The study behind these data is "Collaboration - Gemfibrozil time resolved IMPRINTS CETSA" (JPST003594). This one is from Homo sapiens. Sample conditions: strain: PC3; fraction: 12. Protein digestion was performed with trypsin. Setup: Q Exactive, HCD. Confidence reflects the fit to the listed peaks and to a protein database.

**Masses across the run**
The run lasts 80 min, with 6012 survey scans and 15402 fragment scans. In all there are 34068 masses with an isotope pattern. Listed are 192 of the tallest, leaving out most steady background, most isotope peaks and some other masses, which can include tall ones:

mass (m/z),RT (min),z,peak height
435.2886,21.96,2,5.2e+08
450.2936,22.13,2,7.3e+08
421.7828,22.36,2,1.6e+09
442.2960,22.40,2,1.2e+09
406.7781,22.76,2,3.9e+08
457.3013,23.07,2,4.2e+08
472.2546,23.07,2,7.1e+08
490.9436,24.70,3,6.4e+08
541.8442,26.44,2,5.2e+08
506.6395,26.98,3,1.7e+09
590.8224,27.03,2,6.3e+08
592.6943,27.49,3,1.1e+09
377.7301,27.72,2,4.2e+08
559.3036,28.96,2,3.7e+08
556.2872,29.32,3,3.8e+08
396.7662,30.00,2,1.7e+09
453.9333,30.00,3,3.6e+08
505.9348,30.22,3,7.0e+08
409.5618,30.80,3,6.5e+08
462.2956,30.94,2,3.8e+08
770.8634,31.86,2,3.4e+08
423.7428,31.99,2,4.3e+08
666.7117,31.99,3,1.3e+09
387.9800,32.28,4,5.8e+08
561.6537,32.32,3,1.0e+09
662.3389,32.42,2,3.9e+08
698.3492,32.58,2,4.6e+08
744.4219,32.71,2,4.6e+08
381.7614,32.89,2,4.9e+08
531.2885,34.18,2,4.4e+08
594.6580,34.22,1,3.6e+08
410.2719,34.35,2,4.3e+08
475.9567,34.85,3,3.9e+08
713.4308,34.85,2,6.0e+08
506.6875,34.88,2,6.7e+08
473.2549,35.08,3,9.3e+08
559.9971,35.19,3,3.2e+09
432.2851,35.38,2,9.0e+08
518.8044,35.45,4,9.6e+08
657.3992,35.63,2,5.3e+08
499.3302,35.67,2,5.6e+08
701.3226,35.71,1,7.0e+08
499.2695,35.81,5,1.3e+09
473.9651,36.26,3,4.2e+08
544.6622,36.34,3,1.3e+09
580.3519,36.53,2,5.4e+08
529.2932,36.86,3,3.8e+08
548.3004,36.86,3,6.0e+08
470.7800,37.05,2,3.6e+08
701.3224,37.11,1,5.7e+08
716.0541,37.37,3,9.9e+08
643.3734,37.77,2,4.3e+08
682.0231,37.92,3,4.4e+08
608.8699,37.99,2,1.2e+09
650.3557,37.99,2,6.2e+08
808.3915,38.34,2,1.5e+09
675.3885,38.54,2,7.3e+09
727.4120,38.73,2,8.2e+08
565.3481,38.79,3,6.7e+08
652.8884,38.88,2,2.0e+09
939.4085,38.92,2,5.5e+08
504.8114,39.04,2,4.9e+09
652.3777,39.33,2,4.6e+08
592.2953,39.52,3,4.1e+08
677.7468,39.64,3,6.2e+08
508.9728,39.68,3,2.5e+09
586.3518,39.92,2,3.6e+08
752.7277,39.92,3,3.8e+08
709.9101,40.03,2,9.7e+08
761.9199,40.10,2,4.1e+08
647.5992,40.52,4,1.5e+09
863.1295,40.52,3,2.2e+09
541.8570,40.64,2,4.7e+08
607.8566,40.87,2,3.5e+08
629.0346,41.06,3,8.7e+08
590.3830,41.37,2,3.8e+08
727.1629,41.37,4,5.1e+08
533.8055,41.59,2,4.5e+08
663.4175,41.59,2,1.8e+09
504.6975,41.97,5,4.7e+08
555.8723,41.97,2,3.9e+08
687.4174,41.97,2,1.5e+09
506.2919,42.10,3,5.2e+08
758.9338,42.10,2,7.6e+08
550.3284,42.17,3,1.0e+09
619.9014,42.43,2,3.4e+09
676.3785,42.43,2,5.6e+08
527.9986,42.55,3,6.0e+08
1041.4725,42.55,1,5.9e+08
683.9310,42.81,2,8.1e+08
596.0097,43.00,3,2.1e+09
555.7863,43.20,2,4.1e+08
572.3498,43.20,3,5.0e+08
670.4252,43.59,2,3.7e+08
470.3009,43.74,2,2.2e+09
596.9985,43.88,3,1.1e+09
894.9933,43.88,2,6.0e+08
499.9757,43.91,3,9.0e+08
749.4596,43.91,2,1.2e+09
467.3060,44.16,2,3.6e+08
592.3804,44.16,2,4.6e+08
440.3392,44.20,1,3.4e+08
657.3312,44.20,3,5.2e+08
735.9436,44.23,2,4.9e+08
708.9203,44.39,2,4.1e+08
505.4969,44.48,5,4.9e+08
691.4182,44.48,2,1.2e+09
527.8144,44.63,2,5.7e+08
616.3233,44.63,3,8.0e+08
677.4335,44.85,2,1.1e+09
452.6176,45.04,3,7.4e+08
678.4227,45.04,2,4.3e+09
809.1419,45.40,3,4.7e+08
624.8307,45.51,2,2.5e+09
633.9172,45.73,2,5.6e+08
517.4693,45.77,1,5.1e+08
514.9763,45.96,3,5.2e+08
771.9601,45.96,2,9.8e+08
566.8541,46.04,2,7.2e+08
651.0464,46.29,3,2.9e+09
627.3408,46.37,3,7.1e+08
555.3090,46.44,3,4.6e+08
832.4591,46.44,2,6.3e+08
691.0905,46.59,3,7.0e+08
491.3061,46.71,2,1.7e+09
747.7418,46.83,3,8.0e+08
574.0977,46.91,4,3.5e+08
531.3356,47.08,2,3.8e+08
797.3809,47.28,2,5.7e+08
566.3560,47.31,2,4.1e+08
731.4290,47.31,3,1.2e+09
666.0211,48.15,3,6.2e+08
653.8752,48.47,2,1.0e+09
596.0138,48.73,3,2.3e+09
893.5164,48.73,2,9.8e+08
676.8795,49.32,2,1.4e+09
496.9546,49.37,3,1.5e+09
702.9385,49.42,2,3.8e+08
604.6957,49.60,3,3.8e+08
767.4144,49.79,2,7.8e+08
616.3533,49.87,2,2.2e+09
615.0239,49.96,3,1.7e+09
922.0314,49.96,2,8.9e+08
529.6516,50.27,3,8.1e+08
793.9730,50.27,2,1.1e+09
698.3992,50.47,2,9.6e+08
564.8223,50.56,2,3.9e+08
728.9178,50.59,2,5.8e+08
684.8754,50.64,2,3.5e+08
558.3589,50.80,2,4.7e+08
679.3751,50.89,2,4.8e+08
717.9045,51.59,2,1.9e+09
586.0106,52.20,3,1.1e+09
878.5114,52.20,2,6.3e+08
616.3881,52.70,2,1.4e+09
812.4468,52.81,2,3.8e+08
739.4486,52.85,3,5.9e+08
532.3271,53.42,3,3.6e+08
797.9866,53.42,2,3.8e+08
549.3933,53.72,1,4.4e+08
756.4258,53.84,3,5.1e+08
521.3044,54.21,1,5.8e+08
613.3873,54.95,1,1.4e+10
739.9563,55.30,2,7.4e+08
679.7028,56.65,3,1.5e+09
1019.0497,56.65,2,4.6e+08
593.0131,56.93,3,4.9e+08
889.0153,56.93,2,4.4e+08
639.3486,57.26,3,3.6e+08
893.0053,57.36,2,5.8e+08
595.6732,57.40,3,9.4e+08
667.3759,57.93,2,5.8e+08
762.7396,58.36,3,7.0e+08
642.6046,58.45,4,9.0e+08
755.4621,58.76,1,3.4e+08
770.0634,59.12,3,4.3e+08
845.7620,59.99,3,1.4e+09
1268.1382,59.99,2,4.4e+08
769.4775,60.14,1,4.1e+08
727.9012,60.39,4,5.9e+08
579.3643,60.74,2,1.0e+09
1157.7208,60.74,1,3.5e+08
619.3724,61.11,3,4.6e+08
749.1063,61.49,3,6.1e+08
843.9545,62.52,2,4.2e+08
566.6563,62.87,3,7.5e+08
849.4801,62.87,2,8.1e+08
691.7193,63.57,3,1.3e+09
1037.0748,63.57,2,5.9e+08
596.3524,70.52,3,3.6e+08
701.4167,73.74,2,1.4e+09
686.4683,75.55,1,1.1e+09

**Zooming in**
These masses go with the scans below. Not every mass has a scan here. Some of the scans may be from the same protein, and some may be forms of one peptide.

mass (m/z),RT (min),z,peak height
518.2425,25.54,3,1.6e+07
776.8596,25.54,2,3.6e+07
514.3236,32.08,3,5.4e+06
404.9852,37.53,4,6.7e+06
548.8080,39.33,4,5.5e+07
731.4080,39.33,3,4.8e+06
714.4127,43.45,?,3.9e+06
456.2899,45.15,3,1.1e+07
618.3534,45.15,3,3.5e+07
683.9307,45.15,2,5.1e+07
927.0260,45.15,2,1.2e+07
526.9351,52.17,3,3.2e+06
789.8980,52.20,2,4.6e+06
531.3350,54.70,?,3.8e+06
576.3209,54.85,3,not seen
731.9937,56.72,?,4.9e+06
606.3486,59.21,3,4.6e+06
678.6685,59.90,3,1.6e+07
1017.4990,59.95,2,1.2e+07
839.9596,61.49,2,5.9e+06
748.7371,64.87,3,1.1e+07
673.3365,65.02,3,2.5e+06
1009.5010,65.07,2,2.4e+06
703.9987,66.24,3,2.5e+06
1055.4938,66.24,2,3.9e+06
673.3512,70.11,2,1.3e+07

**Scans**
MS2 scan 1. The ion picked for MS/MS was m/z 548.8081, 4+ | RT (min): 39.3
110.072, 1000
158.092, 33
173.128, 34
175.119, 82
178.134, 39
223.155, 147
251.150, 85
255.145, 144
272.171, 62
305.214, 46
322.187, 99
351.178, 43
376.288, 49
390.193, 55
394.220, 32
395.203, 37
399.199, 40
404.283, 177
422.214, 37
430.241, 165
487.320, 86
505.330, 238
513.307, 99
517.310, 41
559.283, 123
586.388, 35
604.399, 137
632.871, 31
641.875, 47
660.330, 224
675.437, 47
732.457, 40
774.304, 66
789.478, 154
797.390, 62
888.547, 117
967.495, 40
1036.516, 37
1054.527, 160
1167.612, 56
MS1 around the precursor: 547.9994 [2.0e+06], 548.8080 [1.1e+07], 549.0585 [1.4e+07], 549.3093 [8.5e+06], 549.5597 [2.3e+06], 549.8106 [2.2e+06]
Annotation:
mz,ion
110.072,imm H
158.092,y1-NH3
175.119,y1
223.155,internal HI-CO
251.150,internal HI
255.145,y2-NH3
272.171,y2
305.214,intact tag
351.178,internal GGVH
376.288,a1
390.193,y7-H2O(2+)
395.203,internal HISG
399.199,y7(2+)
404.283,b1
430.241,y4
487.320,b2-H2O
505.330,b2
513.307,b8(2+)
559.283,y5
586.388,b3-H2O
604.399,b3
632.871,b11-H2O(2+)
641.875,b11(2+)
660.330,y6
675.437,b4
732.457,b5
789.478,b6
797.390,y7
888.547,b7
967.495,y9
1036.516,y10-H2O
1054.527,y10
1167.612,y11
Peptide matches:
  [+304.2071]-VTVAGGVHISGLHTESAPR | 99%
Source protein: Fatty acid synthase (FASN, P49327)

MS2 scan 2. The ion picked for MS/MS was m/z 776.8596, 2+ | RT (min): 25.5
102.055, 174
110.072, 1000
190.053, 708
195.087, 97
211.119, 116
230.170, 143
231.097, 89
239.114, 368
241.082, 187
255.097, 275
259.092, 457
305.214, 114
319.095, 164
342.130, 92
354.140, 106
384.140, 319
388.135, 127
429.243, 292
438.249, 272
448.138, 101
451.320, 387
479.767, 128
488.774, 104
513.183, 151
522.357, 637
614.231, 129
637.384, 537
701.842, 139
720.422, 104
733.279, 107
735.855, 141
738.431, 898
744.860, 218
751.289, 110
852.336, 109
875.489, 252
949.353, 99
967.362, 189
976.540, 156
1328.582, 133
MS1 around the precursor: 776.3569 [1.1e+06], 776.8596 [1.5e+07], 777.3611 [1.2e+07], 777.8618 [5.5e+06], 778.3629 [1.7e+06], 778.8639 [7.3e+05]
Annotation:
mz,ion
102.055,imm E
110.072,imm H
190.053,b1
211.119,internal TH-CO
231.097,internal ET
239.114,internal TH
241.082,internal EE-H2O
255.097,b2-CH4SO
259.092,internal EE
305.214,intact tag
319.095,b2
354.140,internal HTD
384.140,b3-CH4SO
388.135,internal EEE
429.243,y5-H2O(2+)
438.249,y5(2+)
448.138,b3
451.320,y1
479.767,y6-H2O(2+)
488.774,y6(2+)
513.183,b4-CH4SO
522.357,y2
614.231,b5-CH4SO
637.384,y3
720.422,y4-H2O
738.431,y4
744.860,precursor-CH4SO(2+)
751.289,b6-CH4SO
852.336,b7-CH4SO
875.489,y5
967.362,b8-CH4SO
976.540,y6
Peptide matches:
  [+42.0106]-M[+15.9949]EEETHTDAK[+304.2071] | 99%
Source protein: Exosome complex component RRP46 (EXOSC5, Q9NQT4)

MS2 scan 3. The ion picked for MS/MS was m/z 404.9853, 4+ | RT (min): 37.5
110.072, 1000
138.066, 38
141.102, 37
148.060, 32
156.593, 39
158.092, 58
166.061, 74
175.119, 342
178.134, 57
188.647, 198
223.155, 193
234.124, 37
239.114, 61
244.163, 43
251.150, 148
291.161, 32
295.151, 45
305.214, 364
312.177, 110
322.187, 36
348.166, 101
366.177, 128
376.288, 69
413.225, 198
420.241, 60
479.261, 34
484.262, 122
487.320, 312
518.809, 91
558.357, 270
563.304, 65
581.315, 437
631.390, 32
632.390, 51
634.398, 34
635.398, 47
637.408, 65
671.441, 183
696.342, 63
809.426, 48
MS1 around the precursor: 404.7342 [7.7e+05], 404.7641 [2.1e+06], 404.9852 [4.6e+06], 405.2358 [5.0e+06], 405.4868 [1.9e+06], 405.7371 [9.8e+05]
Annotation:
mz,ion
110.072,imm H
156.593,y2(2+)
158.092,y1-NH3
175.119,y1
223.155,internal IH-CO
234.124,y4-NH3(2+)
239.114,internal TH
251.150,internal IH
291.161,y5(2+)
295.151,y2-NH3
305.214,intact tag
312.177,y2
322.187,internal AIH
366.177,internal HID
376.288,a1
413.225,y3
479.261,internal IHID
484.262,y4
487.320,b2
518.809,b7(2+)
558.357,b3
563.304,y5-H2O
581.315,y5
671.441,b4
696.342,y6
809.426,y7
Peptide matches:
  [+304.2071]-VT[-18.0106]AIHIDPATHR | 90%
Source protein: Fatty acid synthase (FASN, P49327)

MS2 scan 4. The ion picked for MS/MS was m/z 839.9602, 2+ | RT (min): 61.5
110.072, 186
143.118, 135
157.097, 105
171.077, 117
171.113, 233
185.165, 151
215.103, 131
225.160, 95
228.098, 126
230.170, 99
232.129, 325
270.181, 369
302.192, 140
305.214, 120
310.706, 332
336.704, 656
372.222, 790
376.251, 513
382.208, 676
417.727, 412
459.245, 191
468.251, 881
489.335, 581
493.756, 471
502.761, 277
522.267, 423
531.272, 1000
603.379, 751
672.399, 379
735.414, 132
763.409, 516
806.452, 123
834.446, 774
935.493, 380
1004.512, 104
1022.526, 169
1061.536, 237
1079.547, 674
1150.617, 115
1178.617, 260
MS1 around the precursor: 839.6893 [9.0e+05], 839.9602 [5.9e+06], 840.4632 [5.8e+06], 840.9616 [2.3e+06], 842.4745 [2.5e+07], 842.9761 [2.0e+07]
Annotation:
mz,ion
215.103,y2-NH3
232.129,y2
270.181,internal VGL
305.214,intact tag
376.251,b1
489.335,b2
603.379,b3
735.414,a4
763.409,b4
806.452,a5
834.446,b5
935.493,b6
1004.512,b7-H2O
1022.526,b7
1061.536,b8-H2O
1079.547,b8
1150.617,a9
1178.617,b9
Peptide matches:
  [+304.2071]-AINC[+57.0215]ATSGVVGLVN | 99%
Source protein: Fatty acid synthase (FASN, P49327)

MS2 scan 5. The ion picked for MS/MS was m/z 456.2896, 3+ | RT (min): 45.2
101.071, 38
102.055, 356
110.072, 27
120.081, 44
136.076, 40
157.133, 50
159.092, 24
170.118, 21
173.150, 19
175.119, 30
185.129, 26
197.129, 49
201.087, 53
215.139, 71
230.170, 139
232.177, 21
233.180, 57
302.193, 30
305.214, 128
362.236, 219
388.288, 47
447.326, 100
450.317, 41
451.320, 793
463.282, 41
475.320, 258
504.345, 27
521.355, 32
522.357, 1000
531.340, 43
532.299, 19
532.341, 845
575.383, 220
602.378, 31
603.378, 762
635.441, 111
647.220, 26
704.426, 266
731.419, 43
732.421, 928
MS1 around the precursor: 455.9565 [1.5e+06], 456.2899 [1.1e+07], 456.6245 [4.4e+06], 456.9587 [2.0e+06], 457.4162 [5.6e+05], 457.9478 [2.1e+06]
Annotation:
mz,ion
102.055,imm E
157.133,internal IA-CO
185.129,internal IA
201.087,internal AE
305.214,intact tag
362.236,b1
447.326,a2
451.320,y1
475.320,b2
504.345,a3
522.357,y2
532.341,b3
575.383,a4
603.378,b4
635.441,y3
704.426,a5
732.421,b5
Peptide matches:
  [+304.2071]-GLGAEIAK[+304.2071] | 99%
Source protein: SUMO-activating enzyme subunit 1 (SAE1, Q9UBE0)

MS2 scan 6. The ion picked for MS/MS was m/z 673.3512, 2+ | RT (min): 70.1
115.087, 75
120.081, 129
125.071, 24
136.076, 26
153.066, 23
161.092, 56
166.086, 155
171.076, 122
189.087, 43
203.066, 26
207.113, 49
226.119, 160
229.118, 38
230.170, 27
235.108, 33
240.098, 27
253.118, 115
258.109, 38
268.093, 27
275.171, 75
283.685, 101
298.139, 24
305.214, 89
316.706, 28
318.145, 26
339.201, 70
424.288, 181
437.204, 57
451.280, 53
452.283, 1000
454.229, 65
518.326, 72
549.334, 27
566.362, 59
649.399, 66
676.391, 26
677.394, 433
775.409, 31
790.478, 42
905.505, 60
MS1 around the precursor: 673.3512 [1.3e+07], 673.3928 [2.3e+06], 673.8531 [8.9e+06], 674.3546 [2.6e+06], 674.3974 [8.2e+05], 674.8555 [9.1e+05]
Annotation:
mz,ion
120.081,imm F
161.092,internal ST-CO
166.086,y1
171.076,internal ST-H2O
189.087,internal ST
203.066,internal DS
226.119,internal PQ
229.118,internal LD
235.108,y2-H2O
253.118,y2
305.214,intact tag
339.201,internal PQL
424.288,a1
452.283,b1
454.229,internal PQLD
549.334,b2
649.399,a3
677.394,b3
790.478,b4
905.505,b5
Peptide matches:
  [+304.2071]-FPQLDSTSF | 99%
Source protein: Fatty acid synthase (FASN, P49327)

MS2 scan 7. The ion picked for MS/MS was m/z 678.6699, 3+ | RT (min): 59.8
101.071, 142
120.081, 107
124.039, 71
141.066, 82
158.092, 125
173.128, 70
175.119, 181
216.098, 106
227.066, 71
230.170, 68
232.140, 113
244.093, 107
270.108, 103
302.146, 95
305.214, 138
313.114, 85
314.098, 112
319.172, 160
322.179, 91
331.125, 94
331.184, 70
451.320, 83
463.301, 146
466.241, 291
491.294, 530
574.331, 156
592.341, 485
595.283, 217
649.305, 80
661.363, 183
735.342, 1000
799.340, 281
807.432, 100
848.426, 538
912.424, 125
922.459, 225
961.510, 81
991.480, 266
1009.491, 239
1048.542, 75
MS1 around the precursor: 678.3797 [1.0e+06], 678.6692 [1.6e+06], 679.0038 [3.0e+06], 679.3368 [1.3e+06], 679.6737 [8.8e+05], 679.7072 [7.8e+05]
Annotation:
mz,ion
101.071,imm Q
120.081,imm F
158.092,y1-NH3
175.119,y1
216.098,internal SQ
232.140,y2
244.093,internal QD
302.146,y3-NH3
305.214,intact tag
313.114,internal SQD-H2O
319.172,y3
331.125,internal SQD
463.301,a1
466.241,y4
491.294,b1
574.331,b2-H2O
592.341,b2
595.283,y5
661.363,b3-H2O
735.342,y7-CH4SO
799.340,y7
807.432,b4
848.426,y8-CH4SO
912.424,y8
922.459,b5
961.510,y9-CH4SO
991.480,b6-H2O
1009.491,b6
1048.542,y10-CH4SO
Peptide matches:
  [+304.2071]-WTSQDSLLGM[+15.9949]EFSGR | 99%
Source protein: Fatty acid synthase (FASN, P49327)

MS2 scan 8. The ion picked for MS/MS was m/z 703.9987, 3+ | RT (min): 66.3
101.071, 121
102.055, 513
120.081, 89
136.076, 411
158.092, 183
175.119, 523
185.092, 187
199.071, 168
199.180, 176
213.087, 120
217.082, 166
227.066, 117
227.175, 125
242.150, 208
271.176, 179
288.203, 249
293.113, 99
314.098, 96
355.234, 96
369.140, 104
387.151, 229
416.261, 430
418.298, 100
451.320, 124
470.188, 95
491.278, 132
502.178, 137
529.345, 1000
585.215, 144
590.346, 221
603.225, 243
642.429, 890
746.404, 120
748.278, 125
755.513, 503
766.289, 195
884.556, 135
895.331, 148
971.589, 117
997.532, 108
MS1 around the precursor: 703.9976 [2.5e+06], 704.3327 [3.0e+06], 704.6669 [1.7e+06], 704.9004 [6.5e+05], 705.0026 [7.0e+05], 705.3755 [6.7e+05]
Annotation:
mz,ion
101.071,imm Q
102.055,imm E
136.076,imm Y
158.092,y1-NH3
175.119,y1
185.092,a2
199.071,internal DT-H2O
199.180,internal LL-CO
213.087,b2
217.082,internal DT
227.175,internal LL
242.150,internal LQ
271.176,y2-NH3
288.203,y2
293.113,internal YE
355.234,internal LLQ
369.140,b4-H2O
387.151,b4
416.261,y3
502.178,b5
529.345,y4
585.215,b6-H2O
603.225,b6
642.429,y5
748.278,b7-H2O
755.513,y6
766.289,b7
884.556,y7
895.331,b8
971.589,y8
Peptide matches:
  DPSSDTYEEDSELLLQIR | 99%
Source protein: SUMO-activating enzyme subunit 1 (SAE1, Q9UBE0)

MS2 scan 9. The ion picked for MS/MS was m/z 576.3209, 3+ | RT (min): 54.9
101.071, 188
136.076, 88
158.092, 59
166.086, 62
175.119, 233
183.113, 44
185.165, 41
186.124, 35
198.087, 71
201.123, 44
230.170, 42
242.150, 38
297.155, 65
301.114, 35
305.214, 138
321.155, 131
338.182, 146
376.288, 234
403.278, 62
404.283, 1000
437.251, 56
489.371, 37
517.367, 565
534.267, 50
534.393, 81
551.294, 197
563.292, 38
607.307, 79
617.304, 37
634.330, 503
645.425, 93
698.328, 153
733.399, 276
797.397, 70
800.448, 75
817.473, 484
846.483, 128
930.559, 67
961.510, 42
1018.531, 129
Annotation:
mz,ion
101.071,imm Q
136.076,imm Y
158.092,y1-NH3
175.119,y1
242.150,internal LQ
301.114,internal QGD
305.214,intact tag
321.155,y2-NH3
338.182,y2
376.288,a1
404.283,b1
437.251,y3
489.371,a2
517.367,b2
534.267,y4-NH3
551.294,y4
634.330,y5-CH4SO
645.425,b3
698.328,y5
733.399,y6-CH4SO
797.397,y6
800.448,b5-NH3
817.473,b5
846.483,y7-CH4SO
930.559,b6
961.510,y8-CH4SO
1018.531,y9-CH4SO
Peptide matches:
  [+304.2071]-VLQGDLVM[+15.9949]NVYR | 99%
Source protein: Fatty acid synthase (FASN, P49327)

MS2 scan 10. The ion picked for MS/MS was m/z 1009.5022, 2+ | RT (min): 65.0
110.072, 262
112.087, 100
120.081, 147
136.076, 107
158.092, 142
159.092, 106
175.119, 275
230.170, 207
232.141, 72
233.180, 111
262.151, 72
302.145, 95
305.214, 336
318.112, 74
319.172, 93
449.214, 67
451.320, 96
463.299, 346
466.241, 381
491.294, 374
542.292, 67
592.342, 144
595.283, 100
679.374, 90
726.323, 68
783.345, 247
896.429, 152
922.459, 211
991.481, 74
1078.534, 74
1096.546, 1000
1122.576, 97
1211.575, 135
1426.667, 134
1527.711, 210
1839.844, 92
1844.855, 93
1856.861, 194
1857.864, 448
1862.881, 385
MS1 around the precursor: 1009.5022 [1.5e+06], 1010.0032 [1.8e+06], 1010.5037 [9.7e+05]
Compared with scan 7, this peptide measures about 16.00 Da lighter. Recurring here: that scan's b1, b2, b5, y1, y2, y3, y4 and y5. Moved by the same mass: that scan's y7 to 783.345, y8 to 896.429.
Annotation:
mz,ion
112.087,imm R-NH3
120.081,imm F
158.092,y1-NH3
159.092,imm W
175.119,y1
232.141,y2
302.145,y3-NH3
305.214,intact tag
318.112,internal GME
319.172,y3
449.214,y4-NH3
463.299,a1
466.241,y4
491.294,b1
592.342,b2
595.283,y5
679.374,b3
726.323,y6
783.345,y7
896.429,y8
922.459,b5
991.481,b6-H2O
1078.534,y10-H2O
1096.546,y10
1122.576,b7
1211.575,y11
1426.667,y13
1527.711,y14
Peptide matches:
  [+304.2071]-WTSQDSLLGMEFSGR | 99%
Source protein: Fatty acid synthase (FASN, P49327)

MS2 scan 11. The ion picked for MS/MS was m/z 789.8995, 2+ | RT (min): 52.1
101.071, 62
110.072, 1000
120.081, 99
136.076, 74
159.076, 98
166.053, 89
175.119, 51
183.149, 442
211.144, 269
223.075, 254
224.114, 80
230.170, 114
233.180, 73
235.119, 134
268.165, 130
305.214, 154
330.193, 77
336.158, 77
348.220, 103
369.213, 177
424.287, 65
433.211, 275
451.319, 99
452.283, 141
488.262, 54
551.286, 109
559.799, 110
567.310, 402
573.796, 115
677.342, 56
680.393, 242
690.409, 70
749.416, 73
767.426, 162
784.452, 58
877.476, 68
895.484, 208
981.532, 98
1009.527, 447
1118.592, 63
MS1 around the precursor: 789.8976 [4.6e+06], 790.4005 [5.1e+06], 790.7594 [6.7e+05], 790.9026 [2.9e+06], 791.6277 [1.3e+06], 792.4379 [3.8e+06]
Annotation:
mz,ion
101.071,imm Q
110.072,imm H
120.081,imm F
159.076,y2-CH4SO
166.053,y1
183.149,internal PL-CO
211.144,internal PL
223.075,y2
235.119,internal HP
268.165,internal PLG
305.214,intact tag
336.158,y3
369.213,y4-CH4SO
424.287,a1
433.211,y4
452.283,b1
567.310,b2
573.796,b7(2+)
680.393,b3
749.416,b4-H2O
767.426,b4
877.476,b5-H2O
895.484,b5
981.532,a6
1009.527,b6
Peptide matches:
  [+304.2071]-FDLSQNHPLGM[+15.9949] | 99%
Source protein: Fatty acid synthase (FASN, P49327)

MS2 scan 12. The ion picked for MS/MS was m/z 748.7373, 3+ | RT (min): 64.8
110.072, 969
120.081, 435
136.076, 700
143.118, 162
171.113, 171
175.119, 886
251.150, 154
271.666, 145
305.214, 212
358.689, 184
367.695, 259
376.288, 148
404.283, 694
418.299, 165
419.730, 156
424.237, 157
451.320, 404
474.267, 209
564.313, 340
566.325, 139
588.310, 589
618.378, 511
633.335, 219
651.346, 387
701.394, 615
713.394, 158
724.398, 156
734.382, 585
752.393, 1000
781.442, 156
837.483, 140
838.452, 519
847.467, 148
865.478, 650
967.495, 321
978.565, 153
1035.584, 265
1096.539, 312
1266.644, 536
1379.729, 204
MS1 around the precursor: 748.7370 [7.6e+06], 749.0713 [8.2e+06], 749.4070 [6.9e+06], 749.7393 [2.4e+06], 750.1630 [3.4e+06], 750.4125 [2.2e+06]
Annotation:
mz,ion
110.072,imm H
143.118,internal LG-CO
171.113,internal LG
175.119,y1
251.150,internal HL
305.214,intact tag
376.288,a1
404.283,b1
419.730,y7(2+)
474.267,y4
564.313,b2
588.310,y5
633.335,b3-H2O
651.346,b3
701.394,y6
724.398,a4
734.382,b4-H2O
752.393,b4
837.483,a5
838.452,y7
847.467,b5-H2O
865.478,b5
967.495,y8
978.565,b6
1035.584,b7
1096.539,y9
1266.644,y11
1379.729,y12
Peptide matches:
  [+304.2071]-VC[+57.0215]STLLGLEEHLNALDR | 99%
Source protein: Triokinase/FMN cyclase (TKFC, Q3LXA3)

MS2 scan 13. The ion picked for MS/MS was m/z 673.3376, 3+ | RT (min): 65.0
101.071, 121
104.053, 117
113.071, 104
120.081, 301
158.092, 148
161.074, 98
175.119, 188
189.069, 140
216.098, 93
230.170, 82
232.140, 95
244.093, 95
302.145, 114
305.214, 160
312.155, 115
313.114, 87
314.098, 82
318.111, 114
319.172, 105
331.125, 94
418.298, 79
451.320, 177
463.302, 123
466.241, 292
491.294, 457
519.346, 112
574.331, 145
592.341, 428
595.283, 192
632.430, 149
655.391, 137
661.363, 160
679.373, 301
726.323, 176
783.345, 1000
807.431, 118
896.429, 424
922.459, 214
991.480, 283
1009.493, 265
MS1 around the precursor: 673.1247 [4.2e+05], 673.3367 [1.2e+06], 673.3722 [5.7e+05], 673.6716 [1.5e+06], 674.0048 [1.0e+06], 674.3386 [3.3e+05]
Same neutral mass as scan 10, in a different charge state and at about the same time. Shared peaks include scan 10's y1, y2, y3, y4, y5, y6, y7 and y8.
Annotation:
mz,ion
101.071,imm Q
104.053,imm M
120.081,imm F
158.092,y1-NH3
161.074,internal GM-CO
175.119,y1
189.069,internal GM
216.098,internal SQ
232.140,y2
244.093,internal QD
302.145,y3-NH3
305.214,intact tag
313.114,internal SQD-H2O
318.111,internal GME
319.172,y3
331.125,internal SQD
463.302,a1
466.241,y4
491.294,b1
574.331,b2-H2O
592.341,b2
595.283,y5
661.363,b3-H2O
679.373,b3
726.323,y6
783.345,y7
807.431,b4
896.429,y8
922.459,b5
991.480,b6-H2O
1009.493,b6
Peptide matches:
  [+304.2071]-WTSQDSLLGMEFSGR | 99%
Source protein: Fatty acid synthase (FASN, P49327)

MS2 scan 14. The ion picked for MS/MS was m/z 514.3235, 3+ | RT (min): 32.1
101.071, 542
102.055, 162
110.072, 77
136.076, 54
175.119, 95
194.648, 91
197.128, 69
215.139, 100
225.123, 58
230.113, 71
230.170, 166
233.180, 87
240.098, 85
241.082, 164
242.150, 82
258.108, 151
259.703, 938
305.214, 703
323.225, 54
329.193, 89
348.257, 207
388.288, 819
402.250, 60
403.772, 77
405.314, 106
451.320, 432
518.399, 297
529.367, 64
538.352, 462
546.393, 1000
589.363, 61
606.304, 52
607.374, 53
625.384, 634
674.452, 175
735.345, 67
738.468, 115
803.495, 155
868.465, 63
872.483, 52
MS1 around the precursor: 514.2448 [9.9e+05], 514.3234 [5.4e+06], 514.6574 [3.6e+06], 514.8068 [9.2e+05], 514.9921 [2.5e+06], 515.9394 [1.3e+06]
Annotation:
mz,ion
101.071,imm Q
102.055,imm E
230.113,internal QE-CO
240.098,internal QE-H2O
242.150,internal LQ
258.108,internal QE
305.214,intact tag
402.250,b4(2+)
405.314,a1
451.320,y1
518.399,a2
529.367,b2-NH3
538.352,y2
546.393,b2
607.374,y3-H2O
625.384,y3
674.452,b3
738.468,y4
803.495,b4
Peptide matches:
  K[+304.2071]LQELSSK[+304.2071] | 90%
  [+304.2071]-KLQELSSK[+304.2071] | 5%
These differ only in where the modification sits.
Source protein: Fatty acid synthase (FASN, P49327)

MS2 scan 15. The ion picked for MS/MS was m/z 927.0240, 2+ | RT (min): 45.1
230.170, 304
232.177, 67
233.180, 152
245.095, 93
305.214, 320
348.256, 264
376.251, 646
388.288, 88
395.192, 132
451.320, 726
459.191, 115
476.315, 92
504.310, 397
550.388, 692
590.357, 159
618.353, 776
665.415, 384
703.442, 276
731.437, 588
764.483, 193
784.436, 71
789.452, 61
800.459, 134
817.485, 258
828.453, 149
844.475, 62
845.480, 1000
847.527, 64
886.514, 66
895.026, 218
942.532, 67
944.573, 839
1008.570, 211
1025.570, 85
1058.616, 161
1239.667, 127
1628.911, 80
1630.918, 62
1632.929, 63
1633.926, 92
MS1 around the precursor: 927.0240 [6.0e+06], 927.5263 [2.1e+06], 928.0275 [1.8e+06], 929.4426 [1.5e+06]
Annotation:
mz,ion
245.095,internal PM[+15.9949]
305.214,intact tag
348.256,a1
376.251,b1
451.320,y1
459.191,internal PM[+15.9949]VD
476.315,a2
504.310,b2
550.388,y2
590.357,a3
618.353,b3
665.415,y3
703.442,a4
731.437,b4
764.483,y4
817.485,a5
828.453,b5-NH3
845.480,b5
895.026,precursor-CH4SO(2+)
942.532,b6
944.573,y6-CH4SO
1008.570,y6
1025.570,b7-CH4SO
1058.616,y7-CH4SO
1239.667,b9-CH4SO
Peptide matches:
  [+304.2071]-AQNLNPM[+15.9949]VDVK[+304.2071] | 99%
Source protein: SUMO-activating enzyme subunit 1 (SAE1, Q9UBE0)

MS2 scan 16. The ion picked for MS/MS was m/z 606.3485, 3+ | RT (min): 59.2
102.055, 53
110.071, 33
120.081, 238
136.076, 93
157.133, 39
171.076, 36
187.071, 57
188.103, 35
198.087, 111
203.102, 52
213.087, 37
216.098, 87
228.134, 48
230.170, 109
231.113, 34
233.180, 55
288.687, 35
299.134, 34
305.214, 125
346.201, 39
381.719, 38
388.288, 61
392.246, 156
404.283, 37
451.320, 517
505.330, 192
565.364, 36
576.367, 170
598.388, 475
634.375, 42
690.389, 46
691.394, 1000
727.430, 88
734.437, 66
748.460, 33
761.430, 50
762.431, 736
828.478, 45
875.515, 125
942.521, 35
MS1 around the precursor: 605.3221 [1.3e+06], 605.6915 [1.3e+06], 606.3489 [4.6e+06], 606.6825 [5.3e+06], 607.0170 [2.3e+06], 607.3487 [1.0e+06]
Annotation:
mz,ion
102.055,imm E
120.081,imm F
187.071,internal AD
188.103,internal NT-CO
198.087,internal NT-H2O
216.098,internal NT
228.134,internal IN
305.214,intact tag
392.246,b1
451.320,y1
505.330,b2
576.367,b3
598.388,y2
691.394,b4
727.430,y3
734.437,a5
762.431,b5
828.478,y4
875.515,b6
942.521,y5
Peptide matches:
  [+304.2071]-SLADAINTEFK[+304.2071] | 99%
Source protein: Vimentin (VIM, P08670)

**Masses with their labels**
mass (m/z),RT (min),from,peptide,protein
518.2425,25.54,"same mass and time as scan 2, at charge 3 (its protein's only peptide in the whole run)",[+42.0106]-M[+15.9949]EEETHTDAK[+304.2071],EXOSC5 (rests on one peptide)
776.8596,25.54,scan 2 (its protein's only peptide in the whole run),[+42.0106]-M[+15.9949]EEETHTDAK[+304.2071],EXOSC5 (rests on one peptide)
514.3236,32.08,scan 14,K[+304.2071]LQELSSK[+304.2071] (site uncertain),FASN
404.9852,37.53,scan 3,[+304.2071]-VT[-18.0106]AIHIDPATHR,FASN
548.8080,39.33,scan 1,[+304.2071]-VTVAGGVHISGLHTESAPR,FASN
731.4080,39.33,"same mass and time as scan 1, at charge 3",[+304.2071]-VTVAGGVHISGLHTESAPR,FASN
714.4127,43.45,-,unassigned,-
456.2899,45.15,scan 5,[+304.2071]-GLGAEIAK[+304.2071],SAE1
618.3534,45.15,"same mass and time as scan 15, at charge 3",[+304.2071]-AQNLNPM[+15.9949]VDVK[+304.2071],SAE1
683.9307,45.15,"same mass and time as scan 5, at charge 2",[+304.2071]-GLGAEIAK[+304.2071],SAE1
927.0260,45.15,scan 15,[+304.2071]-AQNLNPM[+15.9949]VDVK[+304.2071],SAE1
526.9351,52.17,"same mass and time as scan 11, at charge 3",[+304.2071]-FDLSQNHPLGM[+15.9949],FASN
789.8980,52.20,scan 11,[+304.2071]-FDLSQNHPLGM[+15.9949],FASN
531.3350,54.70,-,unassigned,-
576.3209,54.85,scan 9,[+304.2071]-VLQGDLVM[+15.9949]NVYR,FASN
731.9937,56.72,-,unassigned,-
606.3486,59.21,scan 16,[+304.2071]-SLADAINTEFK[+304.2071],VIM
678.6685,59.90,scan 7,[+304.2071]-WTSQDSLLGM[+15.9949]EFSGR,FASN
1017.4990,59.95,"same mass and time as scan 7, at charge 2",[+304.2071]-WTSQDSLLGM[+15.9949]EFSGR,FASN
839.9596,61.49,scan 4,[+304.2071]-AINC[+57.0215]ATSGVVGLVN,FASN
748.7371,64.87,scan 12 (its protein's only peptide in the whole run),[+304.2071]-VC[+57.0215]STLLGLEEHLNALDR,TKFC (rests on one peptide)
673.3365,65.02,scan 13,[+304.2071]-WTSQDSLLGMEFSGR,FASN
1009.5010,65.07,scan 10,[+304.2071]-WTSQDSLLGMEFSGR,FASN
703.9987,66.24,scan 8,DPSSDTYEEDSELLLQIR,SAE1
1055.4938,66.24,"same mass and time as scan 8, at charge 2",DPSSDTYEEDSELLLQIR,SAE1
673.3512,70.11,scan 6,[+304.2071]-FPQLDSTSF,FASN

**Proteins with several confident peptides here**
- Scans 1, 3, 4, 6, 7, 9, 10, 11, 13 and 14: 8 peptides of Fatty acid synthase (FASN, P49327). These scans cover residues 1052-1063, 1086-1104, 1445-1458, 1496-1507, 1592-1606, 1712-1720, 1772-1782 and 2186-2193 of its 2511 residues.
- Scans 5, 8 and 15: 3 peptides of SUMO-activating enzyme subunit 1 (SAE1, Q9UBE0). These scans cover residues 46-53, 99-109 and 256-273 of its 346 residues.